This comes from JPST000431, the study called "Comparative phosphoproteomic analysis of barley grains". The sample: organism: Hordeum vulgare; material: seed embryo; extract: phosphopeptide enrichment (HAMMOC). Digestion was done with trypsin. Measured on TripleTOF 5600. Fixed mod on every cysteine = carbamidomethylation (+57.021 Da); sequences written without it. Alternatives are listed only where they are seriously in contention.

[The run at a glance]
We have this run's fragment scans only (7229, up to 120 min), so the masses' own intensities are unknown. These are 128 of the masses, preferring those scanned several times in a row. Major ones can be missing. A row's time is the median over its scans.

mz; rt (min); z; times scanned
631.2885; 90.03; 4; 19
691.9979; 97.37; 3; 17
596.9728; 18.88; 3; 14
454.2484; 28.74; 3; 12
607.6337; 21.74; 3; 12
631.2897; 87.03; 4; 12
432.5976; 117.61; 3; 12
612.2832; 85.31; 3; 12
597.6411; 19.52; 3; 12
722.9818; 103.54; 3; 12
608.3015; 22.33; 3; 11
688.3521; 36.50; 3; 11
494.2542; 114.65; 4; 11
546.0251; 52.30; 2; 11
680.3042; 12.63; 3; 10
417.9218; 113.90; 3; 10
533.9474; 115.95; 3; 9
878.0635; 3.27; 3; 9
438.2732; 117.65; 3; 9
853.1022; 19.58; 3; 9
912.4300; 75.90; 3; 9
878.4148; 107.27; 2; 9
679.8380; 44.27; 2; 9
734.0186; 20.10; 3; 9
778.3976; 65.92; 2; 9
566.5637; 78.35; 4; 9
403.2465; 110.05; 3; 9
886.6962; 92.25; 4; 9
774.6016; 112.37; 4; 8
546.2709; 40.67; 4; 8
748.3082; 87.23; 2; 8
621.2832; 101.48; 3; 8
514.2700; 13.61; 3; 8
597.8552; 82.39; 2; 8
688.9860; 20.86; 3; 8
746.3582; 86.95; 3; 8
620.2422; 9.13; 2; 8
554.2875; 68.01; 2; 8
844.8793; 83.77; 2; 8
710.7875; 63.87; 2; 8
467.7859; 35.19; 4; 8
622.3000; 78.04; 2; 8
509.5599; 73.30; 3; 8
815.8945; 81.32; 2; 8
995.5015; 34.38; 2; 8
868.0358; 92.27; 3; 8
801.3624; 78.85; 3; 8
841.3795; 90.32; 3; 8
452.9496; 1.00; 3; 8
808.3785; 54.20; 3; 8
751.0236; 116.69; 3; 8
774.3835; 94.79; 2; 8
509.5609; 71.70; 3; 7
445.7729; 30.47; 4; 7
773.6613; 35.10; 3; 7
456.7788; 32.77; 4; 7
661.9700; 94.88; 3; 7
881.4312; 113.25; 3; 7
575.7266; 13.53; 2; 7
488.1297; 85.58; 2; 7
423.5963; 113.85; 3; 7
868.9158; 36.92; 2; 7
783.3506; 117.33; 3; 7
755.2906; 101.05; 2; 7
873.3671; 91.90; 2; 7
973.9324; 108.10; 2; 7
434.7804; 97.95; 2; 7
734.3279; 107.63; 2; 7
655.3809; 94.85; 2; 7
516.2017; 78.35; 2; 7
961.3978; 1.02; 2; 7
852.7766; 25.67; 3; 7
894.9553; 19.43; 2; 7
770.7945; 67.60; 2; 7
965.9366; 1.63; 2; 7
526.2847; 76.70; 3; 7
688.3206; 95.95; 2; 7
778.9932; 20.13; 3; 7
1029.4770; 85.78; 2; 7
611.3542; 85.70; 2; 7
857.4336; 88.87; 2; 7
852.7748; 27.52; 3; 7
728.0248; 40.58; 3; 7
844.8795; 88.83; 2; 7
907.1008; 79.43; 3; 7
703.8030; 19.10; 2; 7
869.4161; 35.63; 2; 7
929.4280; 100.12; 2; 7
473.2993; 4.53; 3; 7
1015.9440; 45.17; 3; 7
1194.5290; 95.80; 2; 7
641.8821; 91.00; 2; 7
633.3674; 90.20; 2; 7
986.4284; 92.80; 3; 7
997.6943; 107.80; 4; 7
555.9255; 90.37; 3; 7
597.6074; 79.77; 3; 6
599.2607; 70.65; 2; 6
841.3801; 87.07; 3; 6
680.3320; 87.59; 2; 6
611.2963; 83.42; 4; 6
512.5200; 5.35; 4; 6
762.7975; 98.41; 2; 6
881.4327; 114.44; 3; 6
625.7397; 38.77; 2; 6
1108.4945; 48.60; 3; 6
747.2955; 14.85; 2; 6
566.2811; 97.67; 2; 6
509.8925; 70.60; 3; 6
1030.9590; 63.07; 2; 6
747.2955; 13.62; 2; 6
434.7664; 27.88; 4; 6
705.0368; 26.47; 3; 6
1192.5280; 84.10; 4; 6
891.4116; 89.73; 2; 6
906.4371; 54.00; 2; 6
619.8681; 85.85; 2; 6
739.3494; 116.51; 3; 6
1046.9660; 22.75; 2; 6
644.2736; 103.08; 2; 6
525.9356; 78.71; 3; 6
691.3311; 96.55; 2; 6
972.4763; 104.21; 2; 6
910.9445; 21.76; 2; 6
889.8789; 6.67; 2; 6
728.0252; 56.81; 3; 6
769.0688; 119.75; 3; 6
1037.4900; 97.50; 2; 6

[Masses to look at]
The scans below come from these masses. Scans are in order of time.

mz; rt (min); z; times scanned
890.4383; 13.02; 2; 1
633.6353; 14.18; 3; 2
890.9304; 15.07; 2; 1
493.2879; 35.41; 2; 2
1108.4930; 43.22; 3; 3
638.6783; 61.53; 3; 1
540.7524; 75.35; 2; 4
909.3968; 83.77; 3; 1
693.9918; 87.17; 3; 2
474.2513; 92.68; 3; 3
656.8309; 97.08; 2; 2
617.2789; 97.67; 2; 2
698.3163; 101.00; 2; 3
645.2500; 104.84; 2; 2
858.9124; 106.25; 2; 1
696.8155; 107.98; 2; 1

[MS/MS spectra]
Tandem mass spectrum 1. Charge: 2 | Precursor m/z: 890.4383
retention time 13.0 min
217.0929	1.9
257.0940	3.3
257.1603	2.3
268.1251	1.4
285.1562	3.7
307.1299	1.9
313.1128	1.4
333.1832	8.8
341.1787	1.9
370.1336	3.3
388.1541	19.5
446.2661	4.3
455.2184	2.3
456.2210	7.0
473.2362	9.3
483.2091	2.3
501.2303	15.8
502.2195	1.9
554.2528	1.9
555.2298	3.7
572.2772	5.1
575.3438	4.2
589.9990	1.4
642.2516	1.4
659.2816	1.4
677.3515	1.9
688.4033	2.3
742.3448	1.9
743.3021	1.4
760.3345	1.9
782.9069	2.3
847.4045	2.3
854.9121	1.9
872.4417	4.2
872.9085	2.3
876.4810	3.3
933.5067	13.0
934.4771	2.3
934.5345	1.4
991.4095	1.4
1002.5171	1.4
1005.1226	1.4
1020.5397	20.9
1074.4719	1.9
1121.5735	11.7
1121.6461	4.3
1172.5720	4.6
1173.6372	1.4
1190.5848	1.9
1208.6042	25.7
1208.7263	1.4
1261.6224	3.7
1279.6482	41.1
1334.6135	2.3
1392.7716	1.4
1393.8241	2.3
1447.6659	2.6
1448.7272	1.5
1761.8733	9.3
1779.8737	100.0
Leading candidate: DTNGIASTSGSTIELSAR
Reliability: 99%
Other candidates: -
Fragment matches:
ion	m/z
y3	333.1832
y4	446.2661
y6	688.4033
y8	876.4810
y9	933.5067
y10	1020.5397
y11	1121.5735
y12	1208.6042
y13	1279.6482
b5	501.2303
b6	572.2772
b8	760.3345
b14	1334.6135
b15	1447.6659
y10-H2O	1002.5171
y12-H2O	1190.5848
y13-H2O	1261.6224
b3-H2O	313.1128
b4-H2O	370.1336
b6-H2O	554.2528
b8-H2O	742.3448
b12-H2O	1074.4719
a5	473.2362
precursor	1779.8737
internal NGI	285.1562

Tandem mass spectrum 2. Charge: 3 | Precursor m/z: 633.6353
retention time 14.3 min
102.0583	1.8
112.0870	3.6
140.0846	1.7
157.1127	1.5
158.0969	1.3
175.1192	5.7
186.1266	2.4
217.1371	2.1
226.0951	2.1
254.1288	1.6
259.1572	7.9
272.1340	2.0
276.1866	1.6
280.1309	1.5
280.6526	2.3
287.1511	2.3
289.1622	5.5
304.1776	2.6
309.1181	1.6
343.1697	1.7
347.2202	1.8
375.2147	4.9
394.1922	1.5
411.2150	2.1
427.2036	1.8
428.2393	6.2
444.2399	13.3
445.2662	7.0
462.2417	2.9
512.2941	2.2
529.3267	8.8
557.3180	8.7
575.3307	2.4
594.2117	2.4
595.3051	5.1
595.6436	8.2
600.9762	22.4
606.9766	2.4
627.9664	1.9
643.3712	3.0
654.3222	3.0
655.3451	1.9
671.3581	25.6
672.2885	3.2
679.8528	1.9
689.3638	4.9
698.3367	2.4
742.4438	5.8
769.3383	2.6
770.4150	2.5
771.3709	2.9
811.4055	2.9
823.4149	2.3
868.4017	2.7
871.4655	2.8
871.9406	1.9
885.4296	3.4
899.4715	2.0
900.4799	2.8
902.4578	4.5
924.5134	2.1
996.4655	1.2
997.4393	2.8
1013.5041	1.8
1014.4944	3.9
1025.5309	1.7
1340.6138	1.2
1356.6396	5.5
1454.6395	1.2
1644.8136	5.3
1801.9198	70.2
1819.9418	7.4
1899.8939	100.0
Leading candidate: RFAS[Phospho]INVENVEDNRR
Reliability: 95%
Other candidates: -
Fragment matches:
ion	m/z
y1	175.1192
y3	445.2662
y4 2+	280.6526
y7	902.4578
b2	304.1776
b3	375.2147
b6	769.3383
b7	868.4017
b8	997.4393
b12	1454.6395
y3-NH3	428.2393
y4-NH3 2+	272.1340
y6-NH3	771.3709
y7-NH3	885.4296
y14-H3PO4	1644.8136
b2-NH3	287.1511
b4-H3PO4	444.2399
b5-H3PO4	557.3180
b6-H3PO4	671.3581
b8-H3PO4	899.4715
b9-H3PO4	1013.5041
b12-H3PO4	1356.6396
a2	276.1866
a3	347.2202
precursor-H3PO4 3+	600.9762
precursor-NH3 3+	627.9664
imm. R-NH3	112.0870

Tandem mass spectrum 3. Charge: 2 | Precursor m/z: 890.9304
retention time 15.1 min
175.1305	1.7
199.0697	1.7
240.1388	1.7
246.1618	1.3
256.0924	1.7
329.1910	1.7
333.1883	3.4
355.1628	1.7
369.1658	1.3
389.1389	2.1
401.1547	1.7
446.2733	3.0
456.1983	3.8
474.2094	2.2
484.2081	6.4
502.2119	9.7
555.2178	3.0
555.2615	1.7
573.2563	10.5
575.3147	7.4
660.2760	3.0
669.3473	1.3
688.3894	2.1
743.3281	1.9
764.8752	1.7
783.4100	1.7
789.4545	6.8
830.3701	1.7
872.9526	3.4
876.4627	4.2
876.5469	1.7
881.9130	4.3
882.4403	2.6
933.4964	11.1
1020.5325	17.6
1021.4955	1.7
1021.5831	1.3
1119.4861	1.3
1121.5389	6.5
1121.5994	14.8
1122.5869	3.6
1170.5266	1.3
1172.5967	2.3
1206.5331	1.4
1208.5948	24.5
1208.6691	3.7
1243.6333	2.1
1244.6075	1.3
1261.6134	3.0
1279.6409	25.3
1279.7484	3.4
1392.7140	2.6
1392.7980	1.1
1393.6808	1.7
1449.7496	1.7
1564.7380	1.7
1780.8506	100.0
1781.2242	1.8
Relative to scan 1, this peptide measures about 0.98 Da heavier. Recurring here: that scan's y3, y4, y6, y8, y9, y10, y12 and y13. Moved by the same mass: that scan's b5 to 502.2119, b6 to 573.2563.
Leading candidate: DTN[Deamidated]GIASTSGSTIELSAR
Reliability: 98%
Other candidates: -
Fragment matches:
ion	m/z
y3	333.1883
y4	446.2733
y5	575.3147
y6	688.3894
y7	789.4545
y8	876.4627
y9	933.4964
y10	1020.5325
y11	1121.5994
y12	1208.5948
y13	1279.6409
y14	1392.7140
y15	1449.7496
b5	502.2119
b6	573.2563
b7	660.2760
b13	1206.5331
y13-H2O	1261.6134
b2-H2O	199.0697
b5-H2O	484.2081
b8-H2O	743.3281
precursor-H2O 2+	881.9130
precursor	1780.8506

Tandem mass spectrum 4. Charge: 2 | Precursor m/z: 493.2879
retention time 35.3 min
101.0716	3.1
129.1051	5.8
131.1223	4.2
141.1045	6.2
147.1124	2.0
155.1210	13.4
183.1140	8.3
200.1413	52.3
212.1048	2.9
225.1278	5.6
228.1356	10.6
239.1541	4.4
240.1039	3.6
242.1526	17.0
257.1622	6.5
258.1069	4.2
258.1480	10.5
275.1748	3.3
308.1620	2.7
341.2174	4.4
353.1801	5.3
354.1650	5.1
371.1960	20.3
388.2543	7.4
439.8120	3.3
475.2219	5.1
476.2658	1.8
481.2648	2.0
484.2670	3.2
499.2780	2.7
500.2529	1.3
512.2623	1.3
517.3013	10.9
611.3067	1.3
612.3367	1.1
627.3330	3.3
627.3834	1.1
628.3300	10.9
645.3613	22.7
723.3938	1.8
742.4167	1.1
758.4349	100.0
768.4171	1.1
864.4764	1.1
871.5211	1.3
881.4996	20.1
Leading candidate: NILQELQK
Reliability: 99%
Other candidates: -
Fragment matches:
ion	m/z
y1	147.1124
y2	275.1748
y3	388.2543
y4	517.3013
y5	645.3613
y6	758.4349
y7	871.5211
b2	228.1356
b3	341.2174
y2-H2O	257.1622
y2-NH3	258.1480
y4-H2O	499.2780
y5-NH3	628.3300
a2	200.1413
internal QE	258.1069
imm. Q	101.0716

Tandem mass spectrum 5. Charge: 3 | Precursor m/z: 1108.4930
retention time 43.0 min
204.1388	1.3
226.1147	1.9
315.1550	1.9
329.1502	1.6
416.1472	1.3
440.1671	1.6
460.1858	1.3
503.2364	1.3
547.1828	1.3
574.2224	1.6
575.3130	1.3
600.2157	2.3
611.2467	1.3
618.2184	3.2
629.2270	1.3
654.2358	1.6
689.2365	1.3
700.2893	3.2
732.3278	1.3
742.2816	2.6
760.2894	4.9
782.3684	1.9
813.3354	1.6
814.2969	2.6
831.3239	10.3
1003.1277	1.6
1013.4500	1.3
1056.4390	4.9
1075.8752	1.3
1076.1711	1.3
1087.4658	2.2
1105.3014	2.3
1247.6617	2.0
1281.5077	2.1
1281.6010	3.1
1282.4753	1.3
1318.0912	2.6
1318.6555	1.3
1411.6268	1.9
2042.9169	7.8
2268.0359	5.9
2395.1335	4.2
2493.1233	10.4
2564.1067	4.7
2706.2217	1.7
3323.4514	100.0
Leading candidate: AMDGQDAAAPQPGAPPHPSS[Phospho]PLTQQAM[Oxidation]ELEGK
Reliability: 70%
Other candidates: AMDGQDAAAPQPGAPPHPS[Phospho]SPLTQQAM[Oxidation]ELEGK (15%); AMDGQDAAAPQPGAPPHPSSPLT[Phospho]QQAM[Oxidation]ELEGK (5%)
These differ only in where the modification sits.
Fragment matches for the first candidate:
ion	m/z
y5	575.3130
y18	2042.9169
y21	2268.0359
y23	2493.1233
y25 2+	1318.0912
y26	2706.2217
b6	618.2184
b8	760.2894
b9	831.3239
b11	1056.4390
b22 2+	1087.4658
y18-NH3 2+	1013.4500
y23-H3PO4	2395.1335
b6-H2O	600.2157
b8-H2O	742.2816
b9-H2O	813.3354
b9-NH3	814.2969
precursor	3323.4514

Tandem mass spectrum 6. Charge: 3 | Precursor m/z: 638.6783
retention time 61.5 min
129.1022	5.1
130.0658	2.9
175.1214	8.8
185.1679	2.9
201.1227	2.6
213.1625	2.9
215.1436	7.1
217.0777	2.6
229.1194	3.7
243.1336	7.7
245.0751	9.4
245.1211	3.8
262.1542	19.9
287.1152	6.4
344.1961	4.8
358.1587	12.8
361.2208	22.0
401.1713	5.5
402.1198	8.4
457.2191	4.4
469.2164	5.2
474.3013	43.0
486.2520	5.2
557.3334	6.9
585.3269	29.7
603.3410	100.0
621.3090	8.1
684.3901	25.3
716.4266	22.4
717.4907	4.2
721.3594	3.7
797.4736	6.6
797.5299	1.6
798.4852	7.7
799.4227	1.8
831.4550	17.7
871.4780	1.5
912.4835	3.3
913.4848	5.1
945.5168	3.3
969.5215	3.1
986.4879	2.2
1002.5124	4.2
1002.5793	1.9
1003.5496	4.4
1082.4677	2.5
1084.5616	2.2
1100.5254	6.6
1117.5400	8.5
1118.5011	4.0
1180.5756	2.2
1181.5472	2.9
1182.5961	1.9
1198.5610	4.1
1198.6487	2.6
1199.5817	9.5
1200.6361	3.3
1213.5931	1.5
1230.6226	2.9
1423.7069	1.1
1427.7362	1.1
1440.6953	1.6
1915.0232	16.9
Leading candidate: VKDELVLDGNDIELVSR
Reliability: 95%
Other candidates: -
Fragment matches:
ion	m/z
y1	175.1214
y2	262.1542
y3	361.2208
y4	474.3013
y5	603.3410
y6	716.4266
y7	831.4550
y8	945.5168
y9	1002.5124
y10	1117.5400
y11	1230.6226
b5	585.3269
b6	684.3901
b7	797.4736
b9	969.5215
b13	1440.6953
y2-NH3	245.1211
y3-NH3	344.1961
y10-NH3	1100.5254
y11-NH3	1213.5931
b11-H2O	1180.5756
b11-NH3	1181.5472
b13-NH3	1423.7069
internal LD-CO	201.1227
internal LD	229.1194
internal EL	243.1336
internal DE	245.0751
internal DEL	358.1587
internal KDEL	486.2520

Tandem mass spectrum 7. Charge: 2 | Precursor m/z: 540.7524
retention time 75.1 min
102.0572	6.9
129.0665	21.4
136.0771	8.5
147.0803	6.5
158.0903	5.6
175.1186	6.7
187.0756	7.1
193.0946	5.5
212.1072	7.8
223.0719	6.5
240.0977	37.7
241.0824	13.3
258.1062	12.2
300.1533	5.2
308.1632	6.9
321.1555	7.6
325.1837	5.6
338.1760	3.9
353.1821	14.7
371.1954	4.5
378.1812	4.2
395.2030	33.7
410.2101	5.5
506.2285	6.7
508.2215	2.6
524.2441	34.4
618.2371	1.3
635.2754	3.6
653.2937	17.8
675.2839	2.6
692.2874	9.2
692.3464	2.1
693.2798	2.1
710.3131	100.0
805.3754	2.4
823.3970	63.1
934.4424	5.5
Leading candidate: EQLGEEGYR
Reliability: 99%
Other candidates: -
Fragment matches:
ion	m/z
y1	175.1186
y2	338.1760
y3	395.2030
y4	524.2441
y5	653.2937
y6	710.3131
y7	823.3970
b2	258.1062
b3	371.1954
y1-NH3	158.0903
y2-NH3	321.1555
y3-NH3	378.1812
y4-H2O	506.2285
y5-H2O	635.2754
y6-H2O	692.2874
y6-NH3	693.2798
y7-H2O	805.3754
y8-NH3	934.4424
b2-H2O	240.0977
b2-NH3	241.0824
b3-H2O	353.1821
b4-H2O	410.2101
internal LGE	300.1533
imm. Y	136.0771

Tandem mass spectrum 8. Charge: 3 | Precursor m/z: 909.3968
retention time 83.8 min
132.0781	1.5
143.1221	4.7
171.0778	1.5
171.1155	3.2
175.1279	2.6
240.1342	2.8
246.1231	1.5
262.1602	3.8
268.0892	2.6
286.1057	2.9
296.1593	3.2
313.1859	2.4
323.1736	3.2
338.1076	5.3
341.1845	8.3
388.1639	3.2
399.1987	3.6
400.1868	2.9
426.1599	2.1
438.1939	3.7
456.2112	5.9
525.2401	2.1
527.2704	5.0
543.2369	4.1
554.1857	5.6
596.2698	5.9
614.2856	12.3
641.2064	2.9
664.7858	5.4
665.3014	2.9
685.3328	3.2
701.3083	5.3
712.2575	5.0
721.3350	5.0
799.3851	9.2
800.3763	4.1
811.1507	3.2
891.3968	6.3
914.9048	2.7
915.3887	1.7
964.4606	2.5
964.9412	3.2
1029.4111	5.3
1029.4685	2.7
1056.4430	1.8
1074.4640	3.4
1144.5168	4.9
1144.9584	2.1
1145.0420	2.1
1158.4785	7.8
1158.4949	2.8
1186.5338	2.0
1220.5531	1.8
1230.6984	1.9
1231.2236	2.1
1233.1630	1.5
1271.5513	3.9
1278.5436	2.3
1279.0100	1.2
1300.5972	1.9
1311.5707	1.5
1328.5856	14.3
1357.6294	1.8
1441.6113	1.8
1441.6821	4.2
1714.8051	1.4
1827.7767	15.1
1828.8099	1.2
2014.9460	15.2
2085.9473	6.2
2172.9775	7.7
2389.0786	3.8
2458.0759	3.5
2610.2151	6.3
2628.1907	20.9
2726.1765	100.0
Leading candidate: GIS[Phospho]TDSASVNCLLGLEDDNASQHSR
Reliability: 90%
Other candidates: GIST[Phospho]DSASVNCLLGLEDDNASQHSR (5%)
These differ only in where the modification sits.
Fragment matches for the first candidate:
ion	m/z
y4	527.2704
y6	685.3328
y7	799.3851
y7 2+	400.1868
y10	1158.4785
y11	1271.5513
y12	1328.5856
y12 2+	664.7858
y13	1441.6821
y13 2+	721.3350
y15	1714.8051
y16	1828.8099
y16 2+	914.9048
y17 2+	964.4606
y18	2014.9460
y19	2085.9473
y20	2172.9775
y21 2+	1144.5168
y22	2389.0786
y23 2+	1278.5436
b2	171.1155
b3	338.1076
b5	554.1857
b6	641.2064
b7	712.2575
y12-NH3	1311.5707
y22-NH3 2+	1186.5338
y23-H3PO4	2458.0759
b3-H3PO4	240.1342
b4-H3PO4	341.1845
b5-H3PO4	456.2112
b6-H3PO4	543.2369
b7-H3PO4	614.2856
b8-H3PO4	701.3083
b9-H3PO4	800.3763
b11-H3PO4	1074.4640
b13-H3PO4	1300.5972
b14-H3PO4	1357.6294
precursor	2726.1765
internal NCL	388.1639

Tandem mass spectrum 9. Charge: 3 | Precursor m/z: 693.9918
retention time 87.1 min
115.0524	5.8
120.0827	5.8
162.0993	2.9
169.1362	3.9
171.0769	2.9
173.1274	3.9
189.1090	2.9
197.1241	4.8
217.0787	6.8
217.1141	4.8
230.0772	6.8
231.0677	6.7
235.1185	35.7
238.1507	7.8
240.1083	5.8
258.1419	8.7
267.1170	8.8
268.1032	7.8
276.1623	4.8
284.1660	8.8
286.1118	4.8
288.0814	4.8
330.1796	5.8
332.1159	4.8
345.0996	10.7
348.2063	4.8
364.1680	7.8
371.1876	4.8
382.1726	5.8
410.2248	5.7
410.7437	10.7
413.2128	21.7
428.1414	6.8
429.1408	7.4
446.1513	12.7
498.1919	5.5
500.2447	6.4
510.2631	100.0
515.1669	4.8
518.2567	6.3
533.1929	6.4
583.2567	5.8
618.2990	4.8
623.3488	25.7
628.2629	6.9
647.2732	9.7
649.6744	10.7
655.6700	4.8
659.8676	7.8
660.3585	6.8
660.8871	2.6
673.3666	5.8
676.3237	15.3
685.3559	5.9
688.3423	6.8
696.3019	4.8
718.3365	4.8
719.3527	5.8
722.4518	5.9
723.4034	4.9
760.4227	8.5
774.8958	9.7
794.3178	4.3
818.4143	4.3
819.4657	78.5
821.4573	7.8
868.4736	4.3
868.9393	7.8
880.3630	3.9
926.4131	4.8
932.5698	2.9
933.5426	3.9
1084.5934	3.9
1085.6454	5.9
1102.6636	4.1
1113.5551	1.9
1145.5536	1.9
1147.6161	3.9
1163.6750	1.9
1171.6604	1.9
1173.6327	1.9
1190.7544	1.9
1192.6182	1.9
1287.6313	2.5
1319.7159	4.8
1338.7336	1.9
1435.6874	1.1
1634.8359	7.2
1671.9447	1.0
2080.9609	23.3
Leading candidate: GGDDTSIFST[Phospho]SLPVLPHEK
Reliability: 40%
Other candidates: GGDDTSIFSTS[Phospho]LPVLPHEK (35%); GGDDTSIFS[Phospho]TSLPVLPHEK (20%)
These differ only in where the modification sits.
Fragment matches for the first candidate:
ion	m/z
y3	413.2128
y4	510.2631
y5	623.3488
y7	819.4657
y8	932.5698
y11	1287.6313
y14	1634.8359
b2	115.0524
b3	230.0772
b4	345.0996
b5	446.1513
b6	533.1929
b9	880.3630
y2-H2O	258.1419
b5-H2O	428.1414
b6-H2O	515.1669
b7-H2O	628.2629
internal PH	235.1185
internal GDD	288.0814
internal PVLPHE	673.3666
imm. F	120.0827

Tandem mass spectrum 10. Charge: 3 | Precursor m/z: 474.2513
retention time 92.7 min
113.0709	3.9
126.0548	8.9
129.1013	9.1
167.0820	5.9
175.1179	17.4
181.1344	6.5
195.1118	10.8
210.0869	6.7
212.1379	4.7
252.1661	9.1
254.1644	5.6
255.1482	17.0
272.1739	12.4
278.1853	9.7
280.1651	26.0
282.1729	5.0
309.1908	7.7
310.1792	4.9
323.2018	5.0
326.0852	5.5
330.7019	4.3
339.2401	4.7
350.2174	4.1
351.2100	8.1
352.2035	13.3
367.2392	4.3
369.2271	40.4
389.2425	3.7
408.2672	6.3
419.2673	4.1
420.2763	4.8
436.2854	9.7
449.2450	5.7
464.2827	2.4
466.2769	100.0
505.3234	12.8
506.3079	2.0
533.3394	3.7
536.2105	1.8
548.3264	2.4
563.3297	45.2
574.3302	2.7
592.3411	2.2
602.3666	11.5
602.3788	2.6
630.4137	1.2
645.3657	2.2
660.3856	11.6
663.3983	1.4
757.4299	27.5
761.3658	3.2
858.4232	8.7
Leading candidate: ASS[Phospho]PLKPPPPPPR
Reliability: 70%
Other candidates: AS[Phospho]SPLKPPPPPPR (30%)
These differ only in where the modification sits.
Fragment matches for the first candidate:
ion	m/z
y1	175.1179
y2	272.1739
y3	369.2271
y4	466.2769
y5	563.3297
y5 2+	282.1729
y6	660.3856
y7	757.4299
y10 2+	548.3264
b5	536.2105
b7	761.3658
b8	858.4232
y2-NH3	255.1482
y3-NH3	352.2035
y4-NH3	449.2450
internal PP	195.1118
internal PLK	339.2401

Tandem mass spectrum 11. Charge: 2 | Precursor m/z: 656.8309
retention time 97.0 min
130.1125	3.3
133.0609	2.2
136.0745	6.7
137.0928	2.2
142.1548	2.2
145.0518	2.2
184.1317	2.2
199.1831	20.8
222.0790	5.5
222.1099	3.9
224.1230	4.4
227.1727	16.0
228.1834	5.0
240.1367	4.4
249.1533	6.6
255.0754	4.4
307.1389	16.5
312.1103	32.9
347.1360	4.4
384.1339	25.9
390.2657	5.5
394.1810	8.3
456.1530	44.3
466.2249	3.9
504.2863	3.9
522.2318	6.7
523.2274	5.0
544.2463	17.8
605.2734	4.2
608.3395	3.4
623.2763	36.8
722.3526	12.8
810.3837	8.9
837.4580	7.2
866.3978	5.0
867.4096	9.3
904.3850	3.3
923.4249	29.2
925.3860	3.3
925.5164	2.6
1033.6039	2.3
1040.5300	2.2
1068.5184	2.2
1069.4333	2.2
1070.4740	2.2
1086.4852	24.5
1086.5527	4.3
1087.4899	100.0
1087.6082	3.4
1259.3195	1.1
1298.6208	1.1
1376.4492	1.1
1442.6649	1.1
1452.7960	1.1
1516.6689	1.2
Leading candidate: IIYGGSVTGASCK
Reliability: 99%
Other candidates: -
Fragment matches:
ion	m/z
y2	307.1389
y3	394.1810
y5	522.2318
y6	623.2763
y7	722.3526
y9	866.3978
y10	923.4249
y11	1086.4852
b2	227.1727
b5	504.2863
y6-H2O	605.2734
a2	199.1831
imm. Y	136.0745

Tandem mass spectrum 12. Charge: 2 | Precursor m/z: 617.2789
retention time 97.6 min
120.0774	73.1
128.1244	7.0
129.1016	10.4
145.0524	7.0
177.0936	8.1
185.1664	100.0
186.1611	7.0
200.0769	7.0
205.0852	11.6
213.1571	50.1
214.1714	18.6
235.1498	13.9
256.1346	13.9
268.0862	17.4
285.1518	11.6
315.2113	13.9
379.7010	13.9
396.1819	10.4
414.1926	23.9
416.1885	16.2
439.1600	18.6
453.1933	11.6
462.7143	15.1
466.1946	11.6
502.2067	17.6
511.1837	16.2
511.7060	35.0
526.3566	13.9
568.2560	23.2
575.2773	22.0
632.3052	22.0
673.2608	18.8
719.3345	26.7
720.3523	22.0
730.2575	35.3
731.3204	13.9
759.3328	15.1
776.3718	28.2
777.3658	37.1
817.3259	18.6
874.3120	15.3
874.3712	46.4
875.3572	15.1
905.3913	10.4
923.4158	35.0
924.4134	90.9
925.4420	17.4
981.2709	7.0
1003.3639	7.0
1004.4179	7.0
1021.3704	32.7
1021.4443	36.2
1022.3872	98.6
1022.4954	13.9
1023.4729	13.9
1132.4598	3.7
Leading candidate: not identified

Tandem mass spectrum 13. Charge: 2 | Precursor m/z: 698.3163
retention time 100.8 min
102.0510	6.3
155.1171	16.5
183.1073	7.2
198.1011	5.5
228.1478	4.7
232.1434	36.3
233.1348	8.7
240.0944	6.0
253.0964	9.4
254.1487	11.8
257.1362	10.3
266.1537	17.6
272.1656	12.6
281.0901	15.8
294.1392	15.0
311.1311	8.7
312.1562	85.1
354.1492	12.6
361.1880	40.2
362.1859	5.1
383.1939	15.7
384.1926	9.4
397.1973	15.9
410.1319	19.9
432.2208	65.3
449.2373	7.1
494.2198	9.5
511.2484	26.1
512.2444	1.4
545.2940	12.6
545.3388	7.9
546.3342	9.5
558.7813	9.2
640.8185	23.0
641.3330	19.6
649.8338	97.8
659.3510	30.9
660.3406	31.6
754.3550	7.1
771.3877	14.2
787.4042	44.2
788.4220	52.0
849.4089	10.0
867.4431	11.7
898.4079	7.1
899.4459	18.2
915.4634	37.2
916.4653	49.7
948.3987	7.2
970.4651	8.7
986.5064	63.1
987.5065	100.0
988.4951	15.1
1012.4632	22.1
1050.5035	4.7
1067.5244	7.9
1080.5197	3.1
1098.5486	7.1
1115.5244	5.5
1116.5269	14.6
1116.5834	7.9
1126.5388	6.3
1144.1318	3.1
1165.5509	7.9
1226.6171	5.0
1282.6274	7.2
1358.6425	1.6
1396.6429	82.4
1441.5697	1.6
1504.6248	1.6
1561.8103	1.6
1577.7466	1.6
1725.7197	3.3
Leading candidate: S[Phospho]LEAQQNLAEGR
Reliability: 99%
Other candidates: -
Fragment matches:
ion	m/z
y2	232.1434
y3	361.1880
y4	432.2208
y5	545.2940
y6	659.3510
y7	787.4042
y8	915.4634
y9	986.5064
y10	1115.5244
b2	281.0901
b3	410.1319
y6-H2O	641.3330
y8-H2O 2+	449.2373
b3-H3PO4	312.1562
b4-H3PO4	383.1939
b5-H3PO4	511.2484
a2	253.0964

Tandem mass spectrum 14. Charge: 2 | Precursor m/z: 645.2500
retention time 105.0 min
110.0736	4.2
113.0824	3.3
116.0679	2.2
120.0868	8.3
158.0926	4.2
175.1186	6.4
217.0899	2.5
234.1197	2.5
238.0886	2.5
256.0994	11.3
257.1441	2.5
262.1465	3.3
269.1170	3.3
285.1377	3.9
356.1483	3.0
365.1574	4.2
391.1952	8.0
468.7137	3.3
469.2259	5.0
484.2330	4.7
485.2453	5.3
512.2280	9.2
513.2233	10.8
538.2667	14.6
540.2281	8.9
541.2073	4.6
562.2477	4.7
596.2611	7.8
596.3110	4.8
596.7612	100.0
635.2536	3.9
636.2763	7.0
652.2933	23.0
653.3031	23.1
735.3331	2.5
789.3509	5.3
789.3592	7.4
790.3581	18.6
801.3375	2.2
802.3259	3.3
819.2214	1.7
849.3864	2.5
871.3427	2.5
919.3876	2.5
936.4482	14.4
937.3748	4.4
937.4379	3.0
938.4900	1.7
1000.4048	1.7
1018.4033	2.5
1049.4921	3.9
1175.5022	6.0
Leading candidate: S[Phospho]ADFHNFSER
Reliability: 99%
Other candidates: -
Fragment matches:
ion	m/z
y1	175.1186
y3	391.1952
y4	538.2667
y5	652.2933
y6	789.3592
y7	936.4482
y7 2+	468.7137
y1-NH3	158.0926
y7-NH3	919.3876
b5-H3PO4	540.2281
b7-H3PO4	801.3375
precursor-H3PO4 2+	596.2611
imm. H	110.0736

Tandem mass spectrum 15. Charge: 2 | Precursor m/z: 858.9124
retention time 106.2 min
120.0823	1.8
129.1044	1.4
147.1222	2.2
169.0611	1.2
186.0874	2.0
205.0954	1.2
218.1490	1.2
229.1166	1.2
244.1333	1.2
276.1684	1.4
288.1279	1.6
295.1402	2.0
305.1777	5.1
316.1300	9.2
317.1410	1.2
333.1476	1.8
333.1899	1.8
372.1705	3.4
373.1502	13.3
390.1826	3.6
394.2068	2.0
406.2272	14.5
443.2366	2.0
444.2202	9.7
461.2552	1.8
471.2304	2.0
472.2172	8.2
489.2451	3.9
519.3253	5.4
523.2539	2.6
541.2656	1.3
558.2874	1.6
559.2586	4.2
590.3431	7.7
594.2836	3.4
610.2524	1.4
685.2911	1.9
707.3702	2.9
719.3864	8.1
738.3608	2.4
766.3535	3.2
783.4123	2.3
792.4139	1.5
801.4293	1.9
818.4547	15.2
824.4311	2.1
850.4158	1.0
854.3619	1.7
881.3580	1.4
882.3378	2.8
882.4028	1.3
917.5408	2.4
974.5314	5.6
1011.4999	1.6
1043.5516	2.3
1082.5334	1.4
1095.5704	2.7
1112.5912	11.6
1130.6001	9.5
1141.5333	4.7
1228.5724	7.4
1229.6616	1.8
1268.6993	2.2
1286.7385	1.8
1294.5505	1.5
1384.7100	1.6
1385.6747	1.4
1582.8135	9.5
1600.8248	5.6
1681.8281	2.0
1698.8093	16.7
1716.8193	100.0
Leading candidate: QGFGVSS[Phospho]GVVEAITSAK
Reliability: 95%
Other candidates: -
Fragment matches:
ion	m/z
y2	218.1490
y3	305.1777
y4	406.2272
y6	590.3431
y7	719.3864
y8	818.4547
y9	917.5408
y10	974.5314
y11	1141.5333
y12	1228.5724
y15 2+	766.3535
b2	186.0874
b3	333.1476
b4	390.1826
b5	489.2451
y8-NH3	801.4293
y11-H3PO4	1043.5516
y12-H3PO4	1130.6001
y13-H3PO4	1229.6616
b2-NH3	169.0611
b3-NH3	316.1300
b4-H2O	372.1705
b4-NH3	373.1502
b5-H2O	471.2304
b5-NH3	472.2172
b6-NH3	559.2586
b9-H2O	881.3580
b9-NH3	882.3378
b13-NH3	1294.5505
precursor-NH3 2+	850.4158
precursor	1716.8193
imm. F	120.0823

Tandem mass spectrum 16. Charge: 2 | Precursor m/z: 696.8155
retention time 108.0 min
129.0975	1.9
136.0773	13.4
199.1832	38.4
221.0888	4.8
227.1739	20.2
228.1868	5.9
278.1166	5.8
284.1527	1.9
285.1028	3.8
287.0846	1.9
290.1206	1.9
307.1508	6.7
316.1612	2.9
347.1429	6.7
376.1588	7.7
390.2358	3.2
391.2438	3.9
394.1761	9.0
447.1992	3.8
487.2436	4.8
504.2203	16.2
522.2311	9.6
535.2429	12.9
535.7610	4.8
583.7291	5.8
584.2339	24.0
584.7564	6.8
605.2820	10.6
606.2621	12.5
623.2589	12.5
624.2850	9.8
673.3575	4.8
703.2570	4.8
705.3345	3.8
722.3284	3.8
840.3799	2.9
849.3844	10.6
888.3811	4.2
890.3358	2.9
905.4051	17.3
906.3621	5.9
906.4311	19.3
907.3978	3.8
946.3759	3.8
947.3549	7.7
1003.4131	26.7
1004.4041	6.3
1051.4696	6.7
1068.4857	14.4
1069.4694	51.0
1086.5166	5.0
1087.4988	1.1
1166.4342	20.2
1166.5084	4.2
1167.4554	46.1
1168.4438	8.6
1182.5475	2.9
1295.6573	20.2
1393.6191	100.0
Compared with scan 11, this peptide measures about 79.97 Da heavier. Recurring here: scan 11's b2, y3 and y5. Moved by the same mass: scan 11's y6 to 703.2570, y9 to 946.3759, y11 to 1166.4342.
Leading candidate: IIYGGSVT[Phospho]GASCK
Reliability: 50%
Other candidates: IIYGGSVTGAS[Phospho]CK (25%); IIYGGS[Phospho]VTGASCK (20%)
These differ only in where the modification sits.
Fragment matches for the first candidate:
ion	m/z
y3	394.1761
y5	522.2311
y6	703.2570
y9	946.3759
y11	1166.4342
y11 2+	583.7291
b2	227.1739
b3	390.2358
y2-NH3	290.1206
y3-H2O	376.1588
y4-H2O	447.1992
y5-H2O	504.2203
y6-H3PO4	605.2820
y10-H3PO4	905.4051
b11-H2O	1068.4857
a2	199.1832
imm. Y	136.0773

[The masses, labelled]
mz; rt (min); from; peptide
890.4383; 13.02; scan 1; DTNGIASTSGSTIELSAR
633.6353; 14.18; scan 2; RFAS[Phospho]INVENVEDNRR
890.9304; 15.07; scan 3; DTN[Deamidated]GIASTSGSTIELSAR
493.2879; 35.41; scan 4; NILQELQK
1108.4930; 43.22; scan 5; AMDGQDAAAPQPGAPPHPSS[Phospho]PLTQQAM[Oxidation]ELEGK (site uncertain)
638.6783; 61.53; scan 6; VKDELVLDGNDIELVSR
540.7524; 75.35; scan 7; EQLGEEGYR
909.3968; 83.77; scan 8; GIS[Phospho]TDSASVNCLLGLEDDNASQHSR (site uncertain)
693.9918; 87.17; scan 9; GGDDTSIFST[Phospho]SLPVLPHEK (site uncertain)
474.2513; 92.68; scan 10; ASS[Phospho]PLKPPPPPPR (site uncertain)
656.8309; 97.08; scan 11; IIYGGSVTGASCK
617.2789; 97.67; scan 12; unassigned
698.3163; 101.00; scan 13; S[Phospho]LEAQQNLAEGR
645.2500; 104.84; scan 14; S[Phospho]ADFHNFSER
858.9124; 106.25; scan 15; QGFGVSS[Phospho]GVVEAITSAK
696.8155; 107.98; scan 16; IIYGGSVT[Phospho]GASCK (site uncertain)